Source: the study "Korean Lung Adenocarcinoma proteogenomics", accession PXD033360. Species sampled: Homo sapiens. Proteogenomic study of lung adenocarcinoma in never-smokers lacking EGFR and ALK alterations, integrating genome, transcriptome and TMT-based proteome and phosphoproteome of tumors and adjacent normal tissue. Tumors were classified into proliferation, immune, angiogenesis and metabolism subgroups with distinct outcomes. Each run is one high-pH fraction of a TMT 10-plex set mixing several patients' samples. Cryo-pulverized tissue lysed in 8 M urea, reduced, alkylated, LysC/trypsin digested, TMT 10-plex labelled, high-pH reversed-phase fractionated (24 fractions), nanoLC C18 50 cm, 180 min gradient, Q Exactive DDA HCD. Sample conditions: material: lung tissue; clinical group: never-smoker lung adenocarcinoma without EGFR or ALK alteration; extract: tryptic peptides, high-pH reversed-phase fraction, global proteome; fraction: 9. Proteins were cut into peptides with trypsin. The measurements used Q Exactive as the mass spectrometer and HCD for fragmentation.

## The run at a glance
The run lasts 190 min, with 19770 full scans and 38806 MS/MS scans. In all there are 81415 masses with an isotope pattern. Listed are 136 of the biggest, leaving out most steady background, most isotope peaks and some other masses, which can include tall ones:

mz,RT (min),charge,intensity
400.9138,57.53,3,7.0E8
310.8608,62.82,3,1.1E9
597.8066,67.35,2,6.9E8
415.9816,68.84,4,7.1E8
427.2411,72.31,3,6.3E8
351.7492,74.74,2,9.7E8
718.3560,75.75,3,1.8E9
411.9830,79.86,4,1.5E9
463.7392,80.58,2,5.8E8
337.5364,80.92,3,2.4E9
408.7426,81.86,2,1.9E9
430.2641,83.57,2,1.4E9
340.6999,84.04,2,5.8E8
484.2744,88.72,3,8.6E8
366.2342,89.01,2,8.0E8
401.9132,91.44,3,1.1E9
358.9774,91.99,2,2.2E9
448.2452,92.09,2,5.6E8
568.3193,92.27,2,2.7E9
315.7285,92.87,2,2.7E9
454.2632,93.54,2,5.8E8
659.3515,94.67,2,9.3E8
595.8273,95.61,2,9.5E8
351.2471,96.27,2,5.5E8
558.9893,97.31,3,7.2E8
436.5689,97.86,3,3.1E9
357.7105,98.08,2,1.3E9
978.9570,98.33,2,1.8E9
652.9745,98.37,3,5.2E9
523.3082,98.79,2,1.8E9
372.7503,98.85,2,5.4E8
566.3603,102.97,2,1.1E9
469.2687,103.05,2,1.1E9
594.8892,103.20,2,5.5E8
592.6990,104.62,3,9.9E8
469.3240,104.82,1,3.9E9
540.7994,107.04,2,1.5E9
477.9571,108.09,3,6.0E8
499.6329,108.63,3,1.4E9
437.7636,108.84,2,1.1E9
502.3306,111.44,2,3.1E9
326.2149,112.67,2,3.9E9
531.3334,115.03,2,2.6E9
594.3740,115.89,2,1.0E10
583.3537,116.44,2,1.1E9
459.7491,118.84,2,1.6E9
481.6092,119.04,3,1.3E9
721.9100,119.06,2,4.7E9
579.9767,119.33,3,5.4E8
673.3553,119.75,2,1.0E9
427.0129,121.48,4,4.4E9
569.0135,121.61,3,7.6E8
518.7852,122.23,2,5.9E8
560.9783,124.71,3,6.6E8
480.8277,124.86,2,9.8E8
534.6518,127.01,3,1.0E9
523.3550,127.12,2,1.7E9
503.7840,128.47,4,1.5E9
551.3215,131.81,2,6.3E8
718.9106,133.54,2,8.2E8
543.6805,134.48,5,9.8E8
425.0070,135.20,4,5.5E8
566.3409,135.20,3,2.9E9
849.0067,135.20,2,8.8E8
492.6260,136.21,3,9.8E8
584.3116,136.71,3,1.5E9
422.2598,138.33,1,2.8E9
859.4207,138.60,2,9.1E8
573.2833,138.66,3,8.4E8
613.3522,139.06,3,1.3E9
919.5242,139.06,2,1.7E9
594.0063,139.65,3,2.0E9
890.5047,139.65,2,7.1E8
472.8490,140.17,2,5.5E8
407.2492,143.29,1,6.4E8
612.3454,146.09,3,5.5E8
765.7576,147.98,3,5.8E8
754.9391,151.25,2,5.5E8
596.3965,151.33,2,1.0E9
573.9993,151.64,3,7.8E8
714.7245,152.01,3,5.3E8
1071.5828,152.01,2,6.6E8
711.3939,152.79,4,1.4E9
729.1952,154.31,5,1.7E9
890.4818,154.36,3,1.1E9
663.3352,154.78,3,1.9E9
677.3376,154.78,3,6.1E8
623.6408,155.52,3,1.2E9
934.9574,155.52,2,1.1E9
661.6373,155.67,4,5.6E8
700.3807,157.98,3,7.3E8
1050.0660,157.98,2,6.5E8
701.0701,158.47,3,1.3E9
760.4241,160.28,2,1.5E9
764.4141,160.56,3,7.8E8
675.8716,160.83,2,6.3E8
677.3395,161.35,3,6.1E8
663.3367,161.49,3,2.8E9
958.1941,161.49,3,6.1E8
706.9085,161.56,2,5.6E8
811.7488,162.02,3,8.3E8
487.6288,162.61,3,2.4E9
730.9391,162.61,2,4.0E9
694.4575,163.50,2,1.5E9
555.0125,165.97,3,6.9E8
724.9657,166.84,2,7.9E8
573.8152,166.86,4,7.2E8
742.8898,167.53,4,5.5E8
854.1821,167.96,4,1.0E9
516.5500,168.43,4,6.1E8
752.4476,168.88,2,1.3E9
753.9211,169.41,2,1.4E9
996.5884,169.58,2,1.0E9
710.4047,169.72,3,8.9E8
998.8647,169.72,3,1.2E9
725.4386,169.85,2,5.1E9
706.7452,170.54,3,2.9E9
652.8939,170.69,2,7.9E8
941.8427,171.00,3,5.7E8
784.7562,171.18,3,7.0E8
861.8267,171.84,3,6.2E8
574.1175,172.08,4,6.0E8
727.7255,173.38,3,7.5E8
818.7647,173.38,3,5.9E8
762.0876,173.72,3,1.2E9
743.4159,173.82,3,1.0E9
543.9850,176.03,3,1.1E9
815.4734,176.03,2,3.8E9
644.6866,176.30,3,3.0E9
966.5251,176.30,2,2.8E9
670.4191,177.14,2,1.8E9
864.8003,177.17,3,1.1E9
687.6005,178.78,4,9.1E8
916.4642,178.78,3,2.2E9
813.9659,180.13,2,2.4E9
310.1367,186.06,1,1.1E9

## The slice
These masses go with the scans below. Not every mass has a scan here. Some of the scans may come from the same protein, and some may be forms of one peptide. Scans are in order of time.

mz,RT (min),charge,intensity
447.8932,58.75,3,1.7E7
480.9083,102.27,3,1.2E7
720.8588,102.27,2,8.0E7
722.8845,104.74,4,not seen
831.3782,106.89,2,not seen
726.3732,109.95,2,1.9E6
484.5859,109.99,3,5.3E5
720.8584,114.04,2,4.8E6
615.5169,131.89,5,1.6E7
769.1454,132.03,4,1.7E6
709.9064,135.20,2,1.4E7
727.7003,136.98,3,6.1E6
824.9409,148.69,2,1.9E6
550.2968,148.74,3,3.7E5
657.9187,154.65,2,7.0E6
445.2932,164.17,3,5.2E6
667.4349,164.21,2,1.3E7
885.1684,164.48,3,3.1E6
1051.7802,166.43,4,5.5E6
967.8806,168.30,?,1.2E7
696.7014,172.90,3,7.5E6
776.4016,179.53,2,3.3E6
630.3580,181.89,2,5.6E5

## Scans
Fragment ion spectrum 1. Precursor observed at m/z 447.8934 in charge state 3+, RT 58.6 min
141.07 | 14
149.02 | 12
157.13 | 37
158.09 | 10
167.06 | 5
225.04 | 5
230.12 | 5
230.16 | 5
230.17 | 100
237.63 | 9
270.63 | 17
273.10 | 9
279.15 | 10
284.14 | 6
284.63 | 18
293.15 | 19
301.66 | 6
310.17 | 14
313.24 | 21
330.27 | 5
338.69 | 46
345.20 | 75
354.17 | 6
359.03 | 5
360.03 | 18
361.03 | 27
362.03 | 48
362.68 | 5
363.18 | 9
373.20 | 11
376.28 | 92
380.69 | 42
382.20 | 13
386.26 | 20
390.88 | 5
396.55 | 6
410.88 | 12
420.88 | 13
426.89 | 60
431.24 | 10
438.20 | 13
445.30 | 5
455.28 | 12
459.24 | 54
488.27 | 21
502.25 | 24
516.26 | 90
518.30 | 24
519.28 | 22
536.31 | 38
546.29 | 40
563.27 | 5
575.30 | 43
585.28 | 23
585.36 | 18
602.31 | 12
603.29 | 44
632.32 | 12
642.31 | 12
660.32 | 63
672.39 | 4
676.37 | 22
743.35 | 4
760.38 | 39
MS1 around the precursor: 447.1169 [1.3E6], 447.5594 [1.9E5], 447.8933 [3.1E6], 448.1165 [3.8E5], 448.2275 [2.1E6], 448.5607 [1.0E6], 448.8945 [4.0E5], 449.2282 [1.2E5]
Annotated peaks: nothing assigned
Candidates, best first: no reliable match

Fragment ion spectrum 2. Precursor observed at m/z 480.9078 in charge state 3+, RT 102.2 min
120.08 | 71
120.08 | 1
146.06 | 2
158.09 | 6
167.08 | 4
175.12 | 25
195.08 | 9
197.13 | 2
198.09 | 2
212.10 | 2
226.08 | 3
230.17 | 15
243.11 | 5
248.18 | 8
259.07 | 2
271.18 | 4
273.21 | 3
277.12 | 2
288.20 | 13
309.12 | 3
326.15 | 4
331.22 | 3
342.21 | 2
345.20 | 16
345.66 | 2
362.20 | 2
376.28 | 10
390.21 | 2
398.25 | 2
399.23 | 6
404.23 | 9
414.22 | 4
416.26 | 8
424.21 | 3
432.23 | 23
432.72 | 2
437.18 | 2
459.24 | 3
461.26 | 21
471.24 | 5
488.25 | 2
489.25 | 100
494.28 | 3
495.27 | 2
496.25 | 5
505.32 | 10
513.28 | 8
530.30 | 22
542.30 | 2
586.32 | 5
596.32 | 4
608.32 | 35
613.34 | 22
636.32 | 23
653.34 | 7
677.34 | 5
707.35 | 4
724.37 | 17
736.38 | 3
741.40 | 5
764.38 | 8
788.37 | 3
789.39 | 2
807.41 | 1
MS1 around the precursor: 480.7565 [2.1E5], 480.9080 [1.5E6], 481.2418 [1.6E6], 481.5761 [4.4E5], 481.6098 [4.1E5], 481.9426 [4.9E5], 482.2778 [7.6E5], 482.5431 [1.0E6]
Annotated peaks:
b3 489.25
imm. F 120.08
a4 608.32
y1 175.12
b2 432.23
b4 636.32
y5-CH4SO 613.34
y4 530.30
a3 461.26
b1 345.20
intact tag 230.17
y2 288.20
a2 404.23
y4-NH3 513.28
b5 764.38
y3 416.26
y1-NH3 158.09
y3-NH3 399.23
y6-CH4SO 741.40
y5 677.34
NQ internal 243.11
b3-H2O 471.24
y2-NH3 271.18
b2-H2O 414.22
a5 736.38
y6-NH3 788.37
y3-H2O 398.25
Candidates, best first:
* [+229.1629]-DSGFQM[+15.9949]NQLR (confidence 0.99)
Protein: Serotransferrin (TF, P02787)

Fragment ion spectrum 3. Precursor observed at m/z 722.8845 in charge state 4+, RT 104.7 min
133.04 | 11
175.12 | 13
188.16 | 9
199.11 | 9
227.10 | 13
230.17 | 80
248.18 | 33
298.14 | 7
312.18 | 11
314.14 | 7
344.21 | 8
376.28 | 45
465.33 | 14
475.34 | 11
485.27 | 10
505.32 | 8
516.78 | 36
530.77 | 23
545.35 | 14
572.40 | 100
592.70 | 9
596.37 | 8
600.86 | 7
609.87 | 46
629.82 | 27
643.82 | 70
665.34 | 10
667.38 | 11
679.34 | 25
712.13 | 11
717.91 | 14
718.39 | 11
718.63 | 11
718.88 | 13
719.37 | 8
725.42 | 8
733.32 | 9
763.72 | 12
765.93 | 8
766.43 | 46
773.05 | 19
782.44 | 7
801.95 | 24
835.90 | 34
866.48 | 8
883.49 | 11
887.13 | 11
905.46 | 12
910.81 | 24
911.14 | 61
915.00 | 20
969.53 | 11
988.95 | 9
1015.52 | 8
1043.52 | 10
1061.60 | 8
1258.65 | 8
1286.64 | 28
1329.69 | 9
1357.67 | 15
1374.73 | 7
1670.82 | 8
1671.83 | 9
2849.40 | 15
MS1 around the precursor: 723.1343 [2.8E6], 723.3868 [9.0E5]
Annotated peaks:
y3 572.40
intact tag 230.17
b9²⁺ 643.82
y9²⁺ 766.43
y6²⁺ 609.87
y1 376.28
b13²⁺ 835.90
b9 1286.64
b10²⁺ 679.34
y10²⁺ 801.95
b7²⁺ 530.77
y12²⁺ 915.00
b16³⁺ 773.05
b10 1357.67
y4²⁺ 465.33
y5²⁺ 545.35
y8²⁺ 717.91
p-NH3⁴⁺+i 718.88
PE internal 227.10
p-H2O⁴⁺ 718.39
imm. C(cam) 133.04
y7²⁺ 667.38
b6-NH3 883.49
p-NH3⁴⁺ 718.63
y2 475.34
b7-NH3 1043.52
PT internal 199.11
b4-NH3 725.42
b3-NH3 596.37
a9 1258.65
b1 344.21
y11²⁺ 866.48
y6-H2O²⁺ 600.86
PEA internal 298.14
b5-NH3 782.44
PTD internal 314.14
Candidates, best first:
* [+229.1629]-NLREGTC[+57.0215]PEAPTDEC[+57.0215]K[+229.1629]PVK[+229.1629] (confidence 0.99)
Protein: Serotransferrin (TF, P02787)

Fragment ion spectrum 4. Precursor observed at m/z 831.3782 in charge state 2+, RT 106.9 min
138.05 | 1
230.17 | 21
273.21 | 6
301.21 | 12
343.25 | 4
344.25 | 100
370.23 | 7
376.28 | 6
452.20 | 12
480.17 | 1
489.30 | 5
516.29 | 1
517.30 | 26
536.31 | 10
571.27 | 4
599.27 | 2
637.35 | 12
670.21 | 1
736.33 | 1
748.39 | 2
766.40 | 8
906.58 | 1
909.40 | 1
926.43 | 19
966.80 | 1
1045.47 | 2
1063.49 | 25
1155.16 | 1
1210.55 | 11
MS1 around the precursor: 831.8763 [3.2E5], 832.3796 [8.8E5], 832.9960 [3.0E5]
Annotated peaks:
y6 1063.49
intact tag 230.17
y5 926.43
y3 637.35
b2 452.20
b1 301.21
y7 1210.55
y2 536.31
y4 766.40
y1 376.28
a1 273.21
a3 571.27
y6-H2O 1045.47
b3 599.27
y4-H2O 748.39
b4 736.33
y5-NH3 909.40
Candidates, best first:
* [+229.1629]-AC[+47.9847]FHC[+57.0215]ETC[+57.0215]K[+229.1629] (confidence 0.90)
Protein: LIM and SH3 domain protein 1 (LASP1, Q14847)

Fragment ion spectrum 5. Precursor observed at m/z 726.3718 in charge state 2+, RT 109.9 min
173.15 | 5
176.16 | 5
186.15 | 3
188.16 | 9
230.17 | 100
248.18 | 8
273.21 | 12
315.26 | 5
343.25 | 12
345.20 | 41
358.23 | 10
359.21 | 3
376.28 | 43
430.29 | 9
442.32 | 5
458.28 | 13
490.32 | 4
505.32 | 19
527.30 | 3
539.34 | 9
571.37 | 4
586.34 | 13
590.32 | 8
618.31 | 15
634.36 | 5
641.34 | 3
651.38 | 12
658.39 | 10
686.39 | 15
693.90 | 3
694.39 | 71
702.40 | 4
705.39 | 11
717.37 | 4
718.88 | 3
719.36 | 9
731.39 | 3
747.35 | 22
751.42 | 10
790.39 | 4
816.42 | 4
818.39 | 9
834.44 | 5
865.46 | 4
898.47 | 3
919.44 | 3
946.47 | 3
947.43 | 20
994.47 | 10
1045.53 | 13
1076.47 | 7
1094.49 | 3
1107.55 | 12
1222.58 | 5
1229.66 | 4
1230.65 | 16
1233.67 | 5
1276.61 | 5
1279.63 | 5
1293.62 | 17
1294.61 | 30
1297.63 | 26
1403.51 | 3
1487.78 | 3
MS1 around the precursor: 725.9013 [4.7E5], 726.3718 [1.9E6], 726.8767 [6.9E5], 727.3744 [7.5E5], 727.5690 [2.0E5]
Annotated peaks:
intact tag 230.17
y1 376.28
b1 345.20
b4 747.35
b6 947.43
y2 505.32
b3 618.31
b2 458.28
y7 1107.55
y4 705.39
y6 994.47
a2 430.29
a4 719.36
b5 818.39
a3 590.32
b7 1076.47
y3 634.36
y5 834.44
y5-H2O 816.42
p-H2O²⁺ 717.37
a5 790.39
a6 919.44
Candidates, best first:
* [+229.1629]-DLC[+57.0215]EAEEK[+229.1629] (confidence 0.90)
Protein: Sec1 family domain-containing protein 2 (SCFD2, Q8WU76)

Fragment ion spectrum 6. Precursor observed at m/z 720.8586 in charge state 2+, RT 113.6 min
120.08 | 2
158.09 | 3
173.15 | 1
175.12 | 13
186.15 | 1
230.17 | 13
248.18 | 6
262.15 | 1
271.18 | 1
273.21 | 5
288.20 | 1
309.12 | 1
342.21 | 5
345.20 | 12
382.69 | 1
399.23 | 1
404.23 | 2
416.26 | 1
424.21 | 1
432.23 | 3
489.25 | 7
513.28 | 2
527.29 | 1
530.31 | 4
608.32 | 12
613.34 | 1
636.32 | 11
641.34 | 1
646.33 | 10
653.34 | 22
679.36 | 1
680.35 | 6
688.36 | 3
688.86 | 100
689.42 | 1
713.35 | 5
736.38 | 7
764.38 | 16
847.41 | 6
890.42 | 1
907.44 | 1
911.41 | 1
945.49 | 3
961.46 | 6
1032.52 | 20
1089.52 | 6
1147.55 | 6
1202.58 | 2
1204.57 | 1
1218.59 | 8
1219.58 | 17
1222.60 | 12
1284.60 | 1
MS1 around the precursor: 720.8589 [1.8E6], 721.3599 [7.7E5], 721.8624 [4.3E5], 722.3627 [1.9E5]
Same neutral mass as scan 2, in a different charge state, but 11 min later. The peaks in common include scan 2's b2, b3, b4, b5, y1, y2, y3 and y4.
Annotated peaks:
p-CH4SO²⁺ 688.86
y9-CH4SO 1032.52
b5 764.38
y1 175.12
intact tag 230.17
b1 345.20
a4 608.32
b4 636.32
a5 736.38
b3 489.25
b6-CH4SO 847.41
b7-CH4SO 961.46
b8-CH4SO 1089.52
y4 530.31
b2 432.23
y1-NH3 158.09
y8-CH4SO 945.49
y4-NH3 513.28
a2 404.23
imm. F 120.08
y2 288.20
y2-NH3 271.18
y5-CH4SO 613.34
b6 911.41
y3 416.26
y3-NH3 399.23
Candidates, best first:
* [+229.1629]-DSGFQM[+15.9949]NQLR (confidence 0.99)
Protein: Serotransferrin (TF, P02787)

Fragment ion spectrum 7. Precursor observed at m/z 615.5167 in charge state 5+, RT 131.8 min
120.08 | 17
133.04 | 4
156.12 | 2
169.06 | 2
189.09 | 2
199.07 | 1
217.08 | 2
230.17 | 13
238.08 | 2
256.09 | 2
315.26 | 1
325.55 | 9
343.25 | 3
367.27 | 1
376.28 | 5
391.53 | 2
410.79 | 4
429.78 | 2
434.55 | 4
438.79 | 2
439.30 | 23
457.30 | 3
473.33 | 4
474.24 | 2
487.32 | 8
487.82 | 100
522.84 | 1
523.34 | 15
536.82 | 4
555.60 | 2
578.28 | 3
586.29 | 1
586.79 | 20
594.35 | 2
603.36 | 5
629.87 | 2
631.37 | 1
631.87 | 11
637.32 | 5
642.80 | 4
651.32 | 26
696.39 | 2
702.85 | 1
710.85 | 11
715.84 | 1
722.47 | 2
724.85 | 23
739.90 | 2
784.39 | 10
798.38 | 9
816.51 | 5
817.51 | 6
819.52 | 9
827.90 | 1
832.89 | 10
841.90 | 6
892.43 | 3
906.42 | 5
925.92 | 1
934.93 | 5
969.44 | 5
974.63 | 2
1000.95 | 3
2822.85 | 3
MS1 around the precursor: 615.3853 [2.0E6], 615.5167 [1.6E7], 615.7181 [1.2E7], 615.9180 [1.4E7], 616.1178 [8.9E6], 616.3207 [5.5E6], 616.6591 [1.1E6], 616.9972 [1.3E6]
Annotated peaks:
y5²⁺ 487.82
b8²⁺ 651.32
y4²⁺ 439.30
b9²⁺ 724.85
b7²⁺ 586.79
imm. F 120.08
y6²⁺ 523.34
intact tag 230.17
y8²⁺ 631.87
b11-H2O²⁺ 832.89
y5³⁺ 325.55
b10²⁺ 798.38
b11²⁺ 841.90
y1 376.28
y7²⁺ 603.36
b12²⁺ 906.42
b13²⁺ 934.93
y3²⁺ 410.79
b8-NH3²⁺ 642.80
imm. C(cam) 133.04
b8³⁺ 434.55
b7-NH3²⁺ 578.28
b2 457.30
b1 343.25
y5 974.63
y10²⁺ 739.90
SE internal 217.08
SE-CO internal 189.09
b7³⁺ 391.53
b3 594.35
y9²⁺ 696.39
SE-H2O internal 199.07
b13-H2O²⁺ 925.92
y2²⁺ 367.27
b9-H2O²⁺ 715.84
a1 315.26
Candidates, best first:
* [+229.1629]-INHC[+57.0215]RFDEFFSEGC[+57.0215]APGSK[+229.1629]K[+229.1629] (confidence 0.99)
Protein: Serotransferrin (TF, P02787)

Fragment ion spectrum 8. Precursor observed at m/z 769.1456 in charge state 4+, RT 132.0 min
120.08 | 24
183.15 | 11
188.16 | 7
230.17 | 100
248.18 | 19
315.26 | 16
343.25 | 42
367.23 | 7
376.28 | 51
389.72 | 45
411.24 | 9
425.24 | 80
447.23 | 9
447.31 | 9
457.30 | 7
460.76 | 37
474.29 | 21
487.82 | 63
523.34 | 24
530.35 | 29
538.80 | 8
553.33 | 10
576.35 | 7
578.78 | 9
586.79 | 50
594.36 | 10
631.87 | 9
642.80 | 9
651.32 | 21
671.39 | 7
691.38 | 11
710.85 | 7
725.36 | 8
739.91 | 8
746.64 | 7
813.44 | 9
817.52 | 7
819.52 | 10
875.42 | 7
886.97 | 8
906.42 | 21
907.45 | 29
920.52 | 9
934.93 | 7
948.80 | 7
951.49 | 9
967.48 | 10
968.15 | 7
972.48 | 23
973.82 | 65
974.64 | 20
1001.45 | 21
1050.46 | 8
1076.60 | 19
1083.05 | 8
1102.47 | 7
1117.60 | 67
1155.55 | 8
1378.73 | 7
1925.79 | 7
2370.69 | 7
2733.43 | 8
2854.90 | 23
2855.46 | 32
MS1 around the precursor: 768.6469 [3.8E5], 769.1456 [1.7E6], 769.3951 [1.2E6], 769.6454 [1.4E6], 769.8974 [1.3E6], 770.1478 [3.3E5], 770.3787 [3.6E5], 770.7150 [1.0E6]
The same neutral mass as scan 7, in a different charge state and at about the same time. Shared peaks include scan 7's b12²⁺, b13²⁺, y1, y5, y5²⁺, y6²⁺, y8²⁺ and y10²⁺.
Annotated peaks:
intact tag 230.17
y5²⁺ 487.82
y1 376.28
b7²⁺ 586.79
b1 343.25
y6²⁺ 523.34
imm. F 120.08
b12²⁺ 906.42
b8²⁺ 651.32
y5 974.64
a1 315.26
b3 594.36
b8-NH3²⁺ 642.80
y13²⁺ 951.49
b5-NH3²⁺ 447.23
y8²⁺ 631.87
y11²⁺ 813.44
b7-NH3 1155.55
y12²⁺ 886.97
y10²⁺ 739.91
b15²⁺ 1050.46
b2 457.30
b13²⁺ 934.93
Candidates, best first:
* [+229.1629]-INHC[+57.0215]RFDEFFSEGC[+57.0215]APGSK[+229.1629]K[+229.1629] (confidence 0.99)
Protein: Serotransferrin (TF, P02787)

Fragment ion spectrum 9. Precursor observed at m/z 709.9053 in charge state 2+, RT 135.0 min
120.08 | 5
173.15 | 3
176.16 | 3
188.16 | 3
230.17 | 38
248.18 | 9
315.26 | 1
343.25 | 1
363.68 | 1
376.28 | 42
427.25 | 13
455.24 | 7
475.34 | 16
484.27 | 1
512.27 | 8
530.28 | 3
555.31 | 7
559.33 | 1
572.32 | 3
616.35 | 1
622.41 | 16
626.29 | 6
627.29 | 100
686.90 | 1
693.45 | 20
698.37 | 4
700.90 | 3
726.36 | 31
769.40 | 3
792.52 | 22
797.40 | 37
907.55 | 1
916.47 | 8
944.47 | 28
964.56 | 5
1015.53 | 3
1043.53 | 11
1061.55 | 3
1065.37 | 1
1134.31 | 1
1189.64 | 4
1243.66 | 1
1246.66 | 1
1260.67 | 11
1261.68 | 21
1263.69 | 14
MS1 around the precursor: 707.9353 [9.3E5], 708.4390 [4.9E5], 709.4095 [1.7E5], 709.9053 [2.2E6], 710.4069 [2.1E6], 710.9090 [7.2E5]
Annotated peaks:
b5 627.29
y1 376.28
intact tag 230.17
b7 797.40
b6 726.36
b8 944.47
y5 792.52
y4 693.45
y3 622.41
y2 475.34
a3 427.25
b9 1043.53
b4 512.27
a8 916.47
b3 455.24
y7 964.56
imm. F 120.08
a6 698.37
a7 769.40
a9 1015.53
p-H2O²⁺ 700.90
y6 907.55
a4 484.27
Candidates, best first:
* [+229.1629]-D[-18.0106]GAGDVAFVK[+229.1629] (confidence 0.85)
* anything else (confidence 0.15)
Protein: Serotransferrin (TF, P02787)

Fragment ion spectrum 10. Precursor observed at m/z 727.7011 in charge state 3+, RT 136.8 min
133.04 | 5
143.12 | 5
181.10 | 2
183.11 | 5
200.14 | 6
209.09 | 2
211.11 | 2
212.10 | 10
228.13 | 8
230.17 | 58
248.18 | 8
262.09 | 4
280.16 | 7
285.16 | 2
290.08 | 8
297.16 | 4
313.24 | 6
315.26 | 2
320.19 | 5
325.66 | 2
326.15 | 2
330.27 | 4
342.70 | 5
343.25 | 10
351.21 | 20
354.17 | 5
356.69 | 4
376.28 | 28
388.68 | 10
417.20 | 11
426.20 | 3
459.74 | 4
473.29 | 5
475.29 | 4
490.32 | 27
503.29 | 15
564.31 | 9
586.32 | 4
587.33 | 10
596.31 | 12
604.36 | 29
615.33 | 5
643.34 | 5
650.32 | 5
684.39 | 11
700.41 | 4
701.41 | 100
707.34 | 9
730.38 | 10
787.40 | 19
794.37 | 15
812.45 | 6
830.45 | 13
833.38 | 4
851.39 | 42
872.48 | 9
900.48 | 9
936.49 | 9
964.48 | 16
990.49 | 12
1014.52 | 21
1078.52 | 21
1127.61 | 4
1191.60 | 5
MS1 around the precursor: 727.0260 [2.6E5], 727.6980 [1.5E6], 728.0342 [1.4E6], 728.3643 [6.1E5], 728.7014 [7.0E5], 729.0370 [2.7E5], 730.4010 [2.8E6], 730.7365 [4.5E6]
Annotated peaks:
y4 701.41
intact tag 230.17
b6 851.39
y3 604.36
y1 376.28
y2 490.32
b8 1078.52
b8-CH4SO 1014.52
y4²⁺ 351.21
b6-CH4SO 787.40
b7 964.48
b5 794.37
b2 503.29
y5 830.45
y6 990.49
y4-NH3 684.39
y3-NH3 587.33
b1 343.25
b5-CH4SO 730.38
PN internal 212.10
b7-CH4SO 900.48
b4 707.34
a7 936.49
C[+57.0215]E internal 290.08
LN internal 228.13
LN-CO internal 200.14
y5-H2O 812.45
b3 650.32
imm. C(cam) 133.04
b4-CH4SO 643.34
y2-NH3 473.29
b9 1191.60
y4-NH3²⁺ 342.70
C[+57.0215]E-CO internal 262.09
b6-H2O 833.38
b3-CH4SO 586.32
a2 475.29
b9-CH4SO 1127.61
GLN internal 285.16
a1 315.26
PNN internal 326.15
Candidates, best first:
* [+229.1629]-LC[+57.0215]M[+15.9949]GSGLNLC[+57.0215]EPNNK[+229.1629] (confidence 0.99)
Protein: Serotransferrin (TF, P02787)

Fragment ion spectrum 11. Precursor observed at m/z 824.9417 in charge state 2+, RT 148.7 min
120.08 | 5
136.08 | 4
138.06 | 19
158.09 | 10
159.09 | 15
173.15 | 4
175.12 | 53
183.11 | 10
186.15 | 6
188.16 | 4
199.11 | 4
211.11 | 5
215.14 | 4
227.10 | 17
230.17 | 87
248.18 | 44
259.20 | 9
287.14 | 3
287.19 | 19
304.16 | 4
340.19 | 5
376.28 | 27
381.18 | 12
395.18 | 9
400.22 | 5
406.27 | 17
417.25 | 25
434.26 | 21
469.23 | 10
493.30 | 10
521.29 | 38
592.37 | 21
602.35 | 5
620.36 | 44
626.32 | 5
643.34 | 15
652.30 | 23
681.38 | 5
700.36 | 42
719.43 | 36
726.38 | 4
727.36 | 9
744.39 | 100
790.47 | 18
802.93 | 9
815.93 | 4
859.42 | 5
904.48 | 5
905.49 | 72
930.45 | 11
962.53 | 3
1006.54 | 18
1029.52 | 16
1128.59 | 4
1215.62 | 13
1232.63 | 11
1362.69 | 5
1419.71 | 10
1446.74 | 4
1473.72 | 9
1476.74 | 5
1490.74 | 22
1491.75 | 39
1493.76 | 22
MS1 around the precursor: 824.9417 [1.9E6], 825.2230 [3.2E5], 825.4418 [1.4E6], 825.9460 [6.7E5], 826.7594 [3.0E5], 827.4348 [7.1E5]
Annotated peaks:
y6 744.39
intact tag 230.17
b7 905.49
y1 175.12
b4 620.36
b3 521.29
b5 719.43
y3 417.25
a4 592.37
b2 434.26
b1 287.19
b8 1006.54
b6 790.47
PE internal 227.10
a2 406.27
y9 1029.52
y5 643.34
y11 1215.62
b10 1232.63
y8 930.45
a3 493.30
y1-NH3 158.09
PELQ[+0.9840] internal 469.23
a1 259.20
y6-NH3 727.36
y3-NH3 400.22
b4-H2O 602.35
y5-NH3 626.32
y7 859.42
PEL internal 340.19
imm. F 120.08
y12 1362.69
TP internal 199.11
y10 1128.59
y6-H2O 726.38
y2 304.16
p-H2O²⁺ 815.93
y2-NH3 287.14
Candidates, best first:
* [+229.1629]-GFSVVADTPELQ[+0.9840]R (confidence 0.99)
Protein: LIM and SH3 domain protein 1 (LASP1, Q14847)

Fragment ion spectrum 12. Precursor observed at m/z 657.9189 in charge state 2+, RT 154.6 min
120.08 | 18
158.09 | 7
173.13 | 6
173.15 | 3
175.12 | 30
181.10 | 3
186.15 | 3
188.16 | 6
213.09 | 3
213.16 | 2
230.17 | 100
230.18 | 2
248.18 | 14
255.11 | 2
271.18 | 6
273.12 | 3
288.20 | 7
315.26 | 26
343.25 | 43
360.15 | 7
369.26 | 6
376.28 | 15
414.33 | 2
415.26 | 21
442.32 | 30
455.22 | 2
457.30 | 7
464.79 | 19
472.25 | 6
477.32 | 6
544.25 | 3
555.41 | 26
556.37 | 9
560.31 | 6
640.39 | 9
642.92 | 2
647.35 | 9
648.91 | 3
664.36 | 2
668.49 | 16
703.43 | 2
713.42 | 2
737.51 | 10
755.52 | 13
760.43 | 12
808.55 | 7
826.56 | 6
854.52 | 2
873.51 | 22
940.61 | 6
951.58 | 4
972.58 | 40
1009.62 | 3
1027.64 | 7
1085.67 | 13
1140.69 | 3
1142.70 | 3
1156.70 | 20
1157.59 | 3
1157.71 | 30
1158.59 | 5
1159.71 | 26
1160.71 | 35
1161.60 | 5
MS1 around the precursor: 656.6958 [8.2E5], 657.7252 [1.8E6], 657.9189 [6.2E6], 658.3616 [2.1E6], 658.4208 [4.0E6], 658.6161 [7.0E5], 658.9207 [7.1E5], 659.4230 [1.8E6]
Annotated peaks:
intact tag 230.17
b1 343.25
y9 972.58
b2 442.32
y1 175.12
a1 315.26
b3 555.41
y8 873.51
b4 668.49
b5 755.52
y7 760.43
b5-H2O 737.51
y6 647.35
SANS internal 360.15
y1-NH3 158.09
y2 288.20
b8 1027.64
b6-H2O 808.55
y2-NH3 271.18
b7 940.61
b6 826.56
y4-NH3 472.25
y5 560.31
SAN internal 273.12
p-H2O²⁺ 648.91
b8-H2O 1009.62
SAN-H2O internal 255.11
VL internal 213.16
a2 414.33
Candidates, best first:
* [+229.1629]-IVLLSANSIR (confidence 0.99)
Protein: E3 ubiquitin-protein ligase UBR5 (UBR5, O95071)

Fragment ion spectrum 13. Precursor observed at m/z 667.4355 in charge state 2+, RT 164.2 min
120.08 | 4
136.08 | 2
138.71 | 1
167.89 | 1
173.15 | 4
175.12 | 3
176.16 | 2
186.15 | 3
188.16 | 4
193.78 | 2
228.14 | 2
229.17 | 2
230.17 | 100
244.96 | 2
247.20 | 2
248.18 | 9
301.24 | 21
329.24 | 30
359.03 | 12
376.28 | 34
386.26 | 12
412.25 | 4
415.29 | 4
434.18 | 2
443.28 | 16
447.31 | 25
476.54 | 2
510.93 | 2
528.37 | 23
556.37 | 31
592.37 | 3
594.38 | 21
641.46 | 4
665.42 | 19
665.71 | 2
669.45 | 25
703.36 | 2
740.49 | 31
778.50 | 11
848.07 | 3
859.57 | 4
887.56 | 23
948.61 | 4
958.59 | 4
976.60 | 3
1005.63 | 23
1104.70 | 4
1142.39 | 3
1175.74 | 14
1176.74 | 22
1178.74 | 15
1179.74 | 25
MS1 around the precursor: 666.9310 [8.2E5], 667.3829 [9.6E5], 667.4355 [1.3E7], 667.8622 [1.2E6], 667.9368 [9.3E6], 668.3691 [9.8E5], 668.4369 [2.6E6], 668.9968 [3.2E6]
Annotated peaks:
intact tag 230.17
y1 376.28
b4 556.37
b6 740.49
b1 329.24
y2 447.31
b5 669.45
y8 1005.63
a4 528.37
b7 887.56
a1 301.24
y3 594.38
y4 665.42
b3 443.28
b2 386.26
y5 778.50
b8 958.59
imm. F 120.08
y7 948.61
a5 641.46
a3 415.29
a7 859.57
GGL internal 228.14
Candidates, best first:
* [+229.1629]-VGGLLAFAK[+229.1629] (confidence 0.99)
Protein: DNA polymerase delta catalytic subunit (POLD1, P28340)

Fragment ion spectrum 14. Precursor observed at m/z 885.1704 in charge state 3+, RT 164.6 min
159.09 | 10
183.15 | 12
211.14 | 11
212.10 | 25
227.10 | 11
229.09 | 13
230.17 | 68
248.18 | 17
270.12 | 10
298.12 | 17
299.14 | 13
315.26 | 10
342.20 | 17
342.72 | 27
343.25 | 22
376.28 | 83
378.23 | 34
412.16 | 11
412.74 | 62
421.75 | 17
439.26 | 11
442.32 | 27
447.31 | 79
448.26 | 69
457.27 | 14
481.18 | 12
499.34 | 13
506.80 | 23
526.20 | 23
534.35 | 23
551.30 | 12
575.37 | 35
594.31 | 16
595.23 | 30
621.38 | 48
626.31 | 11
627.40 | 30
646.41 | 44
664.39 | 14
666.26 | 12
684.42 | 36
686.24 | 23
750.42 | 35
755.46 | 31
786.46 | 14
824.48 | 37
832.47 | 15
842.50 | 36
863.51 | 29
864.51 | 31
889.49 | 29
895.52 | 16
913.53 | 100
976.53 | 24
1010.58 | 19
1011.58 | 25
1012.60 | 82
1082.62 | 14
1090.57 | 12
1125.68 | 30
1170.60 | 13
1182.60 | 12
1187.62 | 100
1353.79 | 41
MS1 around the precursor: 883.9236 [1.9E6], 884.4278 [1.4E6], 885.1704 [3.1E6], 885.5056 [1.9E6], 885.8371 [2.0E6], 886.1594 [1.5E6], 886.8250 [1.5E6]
Annotated peaks:
b8 913.53
y10 1187.62
y1 376.28
b9 1012.60
y2 447.31
intact tag 230.17
y4 646.41
b12 1353.79
b7-H2O 824.48
b5 684.42
b7 842.50
y3 575.37
b6 755.46
b4 627.40
b10 1125.68
y7 889.49
b2 442.32
PN internal 212.10
y8 976.53
b1 343.25
LLD internal 342.20
y10²⁺ 594.31
b8-H2O 895.52
y6 832.47
PNS internal 299.14
y10-NH3 1170.60
b3 499.34
y9 1090.57
LP-CO internal 183.15
LP internal 211.14
LDLP internal 439.26
a1 315.26
Candidates, best first:
* [+229.1629]-LVGQGASAVLLDLPNSGGEAQAK[+229.1629] (confidence 0.99)
Protein: 3-hydroxyacyl-CoA dehydrogenase type-2 (HSD17B10, Q99714)

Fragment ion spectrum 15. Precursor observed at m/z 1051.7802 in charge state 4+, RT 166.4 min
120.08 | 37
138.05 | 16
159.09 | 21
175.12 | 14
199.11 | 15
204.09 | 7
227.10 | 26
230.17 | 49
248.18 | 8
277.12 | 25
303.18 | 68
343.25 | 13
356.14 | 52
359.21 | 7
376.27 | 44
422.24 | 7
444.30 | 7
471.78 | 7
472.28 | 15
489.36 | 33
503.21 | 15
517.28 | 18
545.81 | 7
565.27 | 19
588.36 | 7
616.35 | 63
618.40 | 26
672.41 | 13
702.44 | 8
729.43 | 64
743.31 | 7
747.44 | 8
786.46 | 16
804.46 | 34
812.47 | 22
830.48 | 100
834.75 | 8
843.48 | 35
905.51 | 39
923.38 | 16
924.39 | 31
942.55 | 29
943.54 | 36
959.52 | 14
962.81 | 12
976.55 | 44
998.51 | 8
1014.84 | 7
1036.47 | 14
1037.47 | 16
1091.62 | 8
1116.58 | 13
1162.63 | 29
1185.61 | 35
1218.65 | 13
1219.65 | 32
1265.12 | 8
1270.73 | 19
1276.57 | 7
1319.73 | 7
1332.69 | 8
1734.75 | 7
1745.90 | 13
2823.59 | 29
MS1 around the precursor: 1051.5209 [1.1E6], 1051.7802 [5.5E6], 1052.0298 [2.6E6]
Annotated peaks:
b6 830.48
b5 729.43
b4 616.35
PEE internal 356.14
intact tag 230.17
y1 376.27
y7 976.55
y6 905.51
imm. F 120.08
b9 1185.61
y5 804.46
y2 489.36
y8 1162.63
y3 618.40
PE internal 227.10
EF internal 277.12
b6-H2O 812.47
imm. W 159.09
b3 517.28
y5-H2O 786.46
PEEF internal 503.21
TP internal 199.11
y7-NH3 959.52
b19²⁺ 1116.58
b10 1332.69
b21²⁺ 1265.12
y4 747.44
b17²⁺ 998.51
a4 588.36
b1 359.21
Candidates, best first:
* [+229.1629]-ETGVITPEEFVAAGDHLVHHC[+57.0215]PTWQWATGEELK[+229.1629] picked at isotope +1 (confidence 0.98)
Protein: Ubiquitin-like-conjugating enzyme ATG3 (ATG3, Q9NT62)

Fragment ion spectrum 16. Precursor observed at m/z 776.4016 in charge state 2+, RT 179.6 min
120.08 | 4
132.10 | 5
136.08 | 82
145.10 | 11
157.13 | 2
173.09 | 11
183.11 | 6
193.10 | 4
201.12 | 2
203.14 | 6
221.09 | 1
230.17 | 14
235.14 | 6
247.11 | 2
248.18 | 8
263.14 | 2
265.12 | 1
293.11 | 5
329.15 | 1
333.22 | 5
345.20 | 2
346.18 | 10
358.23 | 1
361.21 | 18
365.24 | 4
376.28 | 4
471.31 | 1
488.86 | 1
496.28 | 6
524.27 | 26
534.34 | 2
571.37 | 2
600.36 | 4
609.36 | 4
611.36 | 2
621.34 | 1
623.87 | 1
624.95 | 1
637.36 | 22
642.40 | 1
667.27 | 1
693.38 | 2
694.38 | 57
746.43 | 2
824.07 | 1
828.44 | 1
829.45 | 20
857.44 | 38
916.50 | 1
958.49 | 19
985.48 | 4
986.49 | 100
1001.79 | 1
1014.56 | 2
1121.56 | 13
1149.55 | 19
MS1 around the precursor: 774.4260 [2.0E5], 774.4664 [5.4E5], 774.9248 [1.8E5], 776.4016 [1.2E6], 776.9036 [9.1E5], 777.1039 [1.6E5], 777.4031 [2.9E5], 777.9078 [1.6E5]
Annotated peaks:
b6 986.49
imm. Y 136.08
b4 694.38
b5 857.44
b2 524.27
b3 637.36
a5 829.45
b7 1149.55
a6 958.49
b1 361.21
intact tag 230.17
a7 1121.56
TA internal 173.09
TA-CO internal 145.10
a2 496.28
YV-CO internal 235.14
VT-H2O internal 183.11
y2 203.14
YE internal 293.11
y1 132.10
a1 333.22
GY-CO internal 193.10
a3 609.36
VT internal 201.12
YV internal 263.14
YE-CO internal 265.12
GY internal 221.09
Candidates, best first:
* [+229.1629]-MYLGYEYVTAI (confidence 0.99)
Protein: Serotransferrin (TF, P02787)

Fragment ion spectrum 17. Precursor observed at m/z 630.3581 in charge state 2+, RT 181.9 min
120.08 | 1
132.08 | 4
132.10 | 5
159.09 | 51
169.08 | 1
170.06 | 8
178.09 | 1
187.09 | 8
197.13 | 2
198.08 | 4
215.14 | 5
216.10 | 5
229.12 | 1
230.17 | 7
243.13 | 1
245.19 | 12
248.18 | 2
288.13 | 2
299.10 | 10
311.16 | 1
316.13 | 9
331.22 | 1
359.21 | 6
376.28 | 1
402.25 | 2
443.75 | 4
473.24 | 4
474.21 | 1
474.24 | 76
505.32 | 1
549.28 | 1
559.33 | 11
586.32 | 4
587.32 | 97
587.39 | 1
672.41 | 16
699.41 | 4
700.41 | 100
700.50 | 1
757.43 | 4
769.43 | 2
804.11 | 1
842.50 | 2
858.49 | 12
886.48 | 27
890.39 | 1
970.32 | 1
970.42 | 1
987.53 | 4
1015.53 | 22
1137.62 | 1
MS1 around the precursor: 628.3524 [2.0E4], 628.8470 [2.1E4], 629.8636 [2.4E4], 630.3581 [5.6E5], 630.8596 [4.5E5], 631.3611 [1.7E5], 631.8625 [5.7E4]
Annotated peaks:
b4 700.41
b3 587.32
b2 474.24
imm. W 159.09
b5 886.48
b6 1015.53
a4 672.41
a5 858.49
y2 245.19
a3 559.33
WE internal 316.13
intact tag 230.17
b1 359.21
EL-CO internal 215.14
y1 132.10
a6 987.53
WE-CO internal 288.13
EL internal 243.13
a1 331.22
DL internal 229.12
Candidates, best first:
* [+229.1629]-EDLIWELL (confidence 0.99)
Protein: Serotransferrin (TF, P02787)

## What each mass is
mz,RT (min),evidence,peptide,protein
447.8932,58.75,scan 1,unlabelled,-
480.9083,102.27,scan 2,[+229.1629]-DSGFQM[+15.9949]NQLR,TF
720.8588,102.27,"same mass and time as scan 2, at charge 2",[+229.1629]-DSGFQM[+15.9949]NQLR,TF
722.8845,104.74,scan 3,[+229.1629]-NLREGTC[+57.0215]PEAPTDEC[+57.0215]K[+229.1629]PVK[+229.1629],TF
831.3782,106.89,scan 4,[+229.1629]-AC[+47.9847]FHC[+57.0215]ETC[+57.0215]K[+229.1629],LASP1
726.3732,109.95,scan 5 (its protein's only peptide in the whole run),[+229.1629]-DLC[+57.0215]EAEEK[+229.1629],SCFD2 (rests on one peptide)
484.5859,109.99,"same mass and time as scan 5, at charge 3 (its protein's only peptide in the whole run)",[+229.1629]-DLC[+57.0215]EAEEK[+229.1629],SCFD2 (rests on one peptide)
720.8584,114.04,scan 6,[+229.1629]-DSGFQM[+15.9949]NQLR,TF
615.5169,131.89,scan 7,[+229.1629]-INHC[+57.0215]RFDEFFSEGC[+57.0215]APGSK[+229.1629]K[+229.1629],TF
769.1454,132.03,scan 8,[+229.1629]-INHC[+57.0215]RFDEFFSEGC[+57.0215]APGSK[+229.1629]K[+229.1629],TF
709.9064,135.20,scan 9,[+229.1629]-D[-18.0106]GAGDVAFVK[+229.1629],TF
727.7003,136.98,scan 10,[+229.1629]-LC[+57.0215]M[+15.9949]GSGLNLC[+57.0215]EPNNK[+229.1629],TF
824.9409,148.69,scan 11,[+229.1629]-GFSVVADTPELQ[+0.9840]R,LASP1
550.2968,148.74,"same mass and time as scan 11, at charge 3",[+229.1629]-GFSVVADTPELQ[+0.9840]R,LASP1
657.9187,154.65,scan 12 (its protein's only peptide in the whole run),[+229.1629]-IVLLSANSIR,UBR5 (rests on one peptide)
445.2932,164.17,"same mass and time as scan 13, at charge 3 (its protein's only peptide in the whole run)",[+229.1629]-VGGLLAFAK[+229.1629],POLD1 (rests on one peptide)
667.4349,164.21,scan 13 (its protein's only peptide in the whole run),[+229.1629]-VGGLLAFAK[+229.1629],POLD1 (rests on one peptide)
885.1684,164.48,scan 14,[+229.1629]-LVGQGASAVLLDLPNSGGEAQAK[+229.1629],HSD17B10
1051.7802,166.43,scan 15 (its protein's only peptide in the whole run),[+229.1629]-ETGVITPEEFVAAGDHLVHHC[+57.0215]PTWQWATGEELK[+229.1629] picked at isotope +1,ATG3 (rests on one peptide)
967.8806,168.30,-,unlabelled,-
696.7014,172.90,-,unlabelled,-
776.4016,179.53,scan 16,[+229.1629]-MYLGYEYVTAI,TF
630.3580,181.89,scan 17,[+229.1629]-EDLIWELL,TF

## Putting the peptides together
- Scans 2, 3, 6, 7, 8, 9, 10, 16 and 17: 7 peptides of Serotransferrin (TF, P02787). These scans cover residues 123-132, 216-225, 279-286, 332-342, 344-362, 490-509 and 516-530 of its 698 residues.
- Scans 4 and 11: 2 peptides of LIM and SH3 domain protein 1 (LASP1, Q14847). These scans cover residues 28-36 and 97-109 of its 261 residues.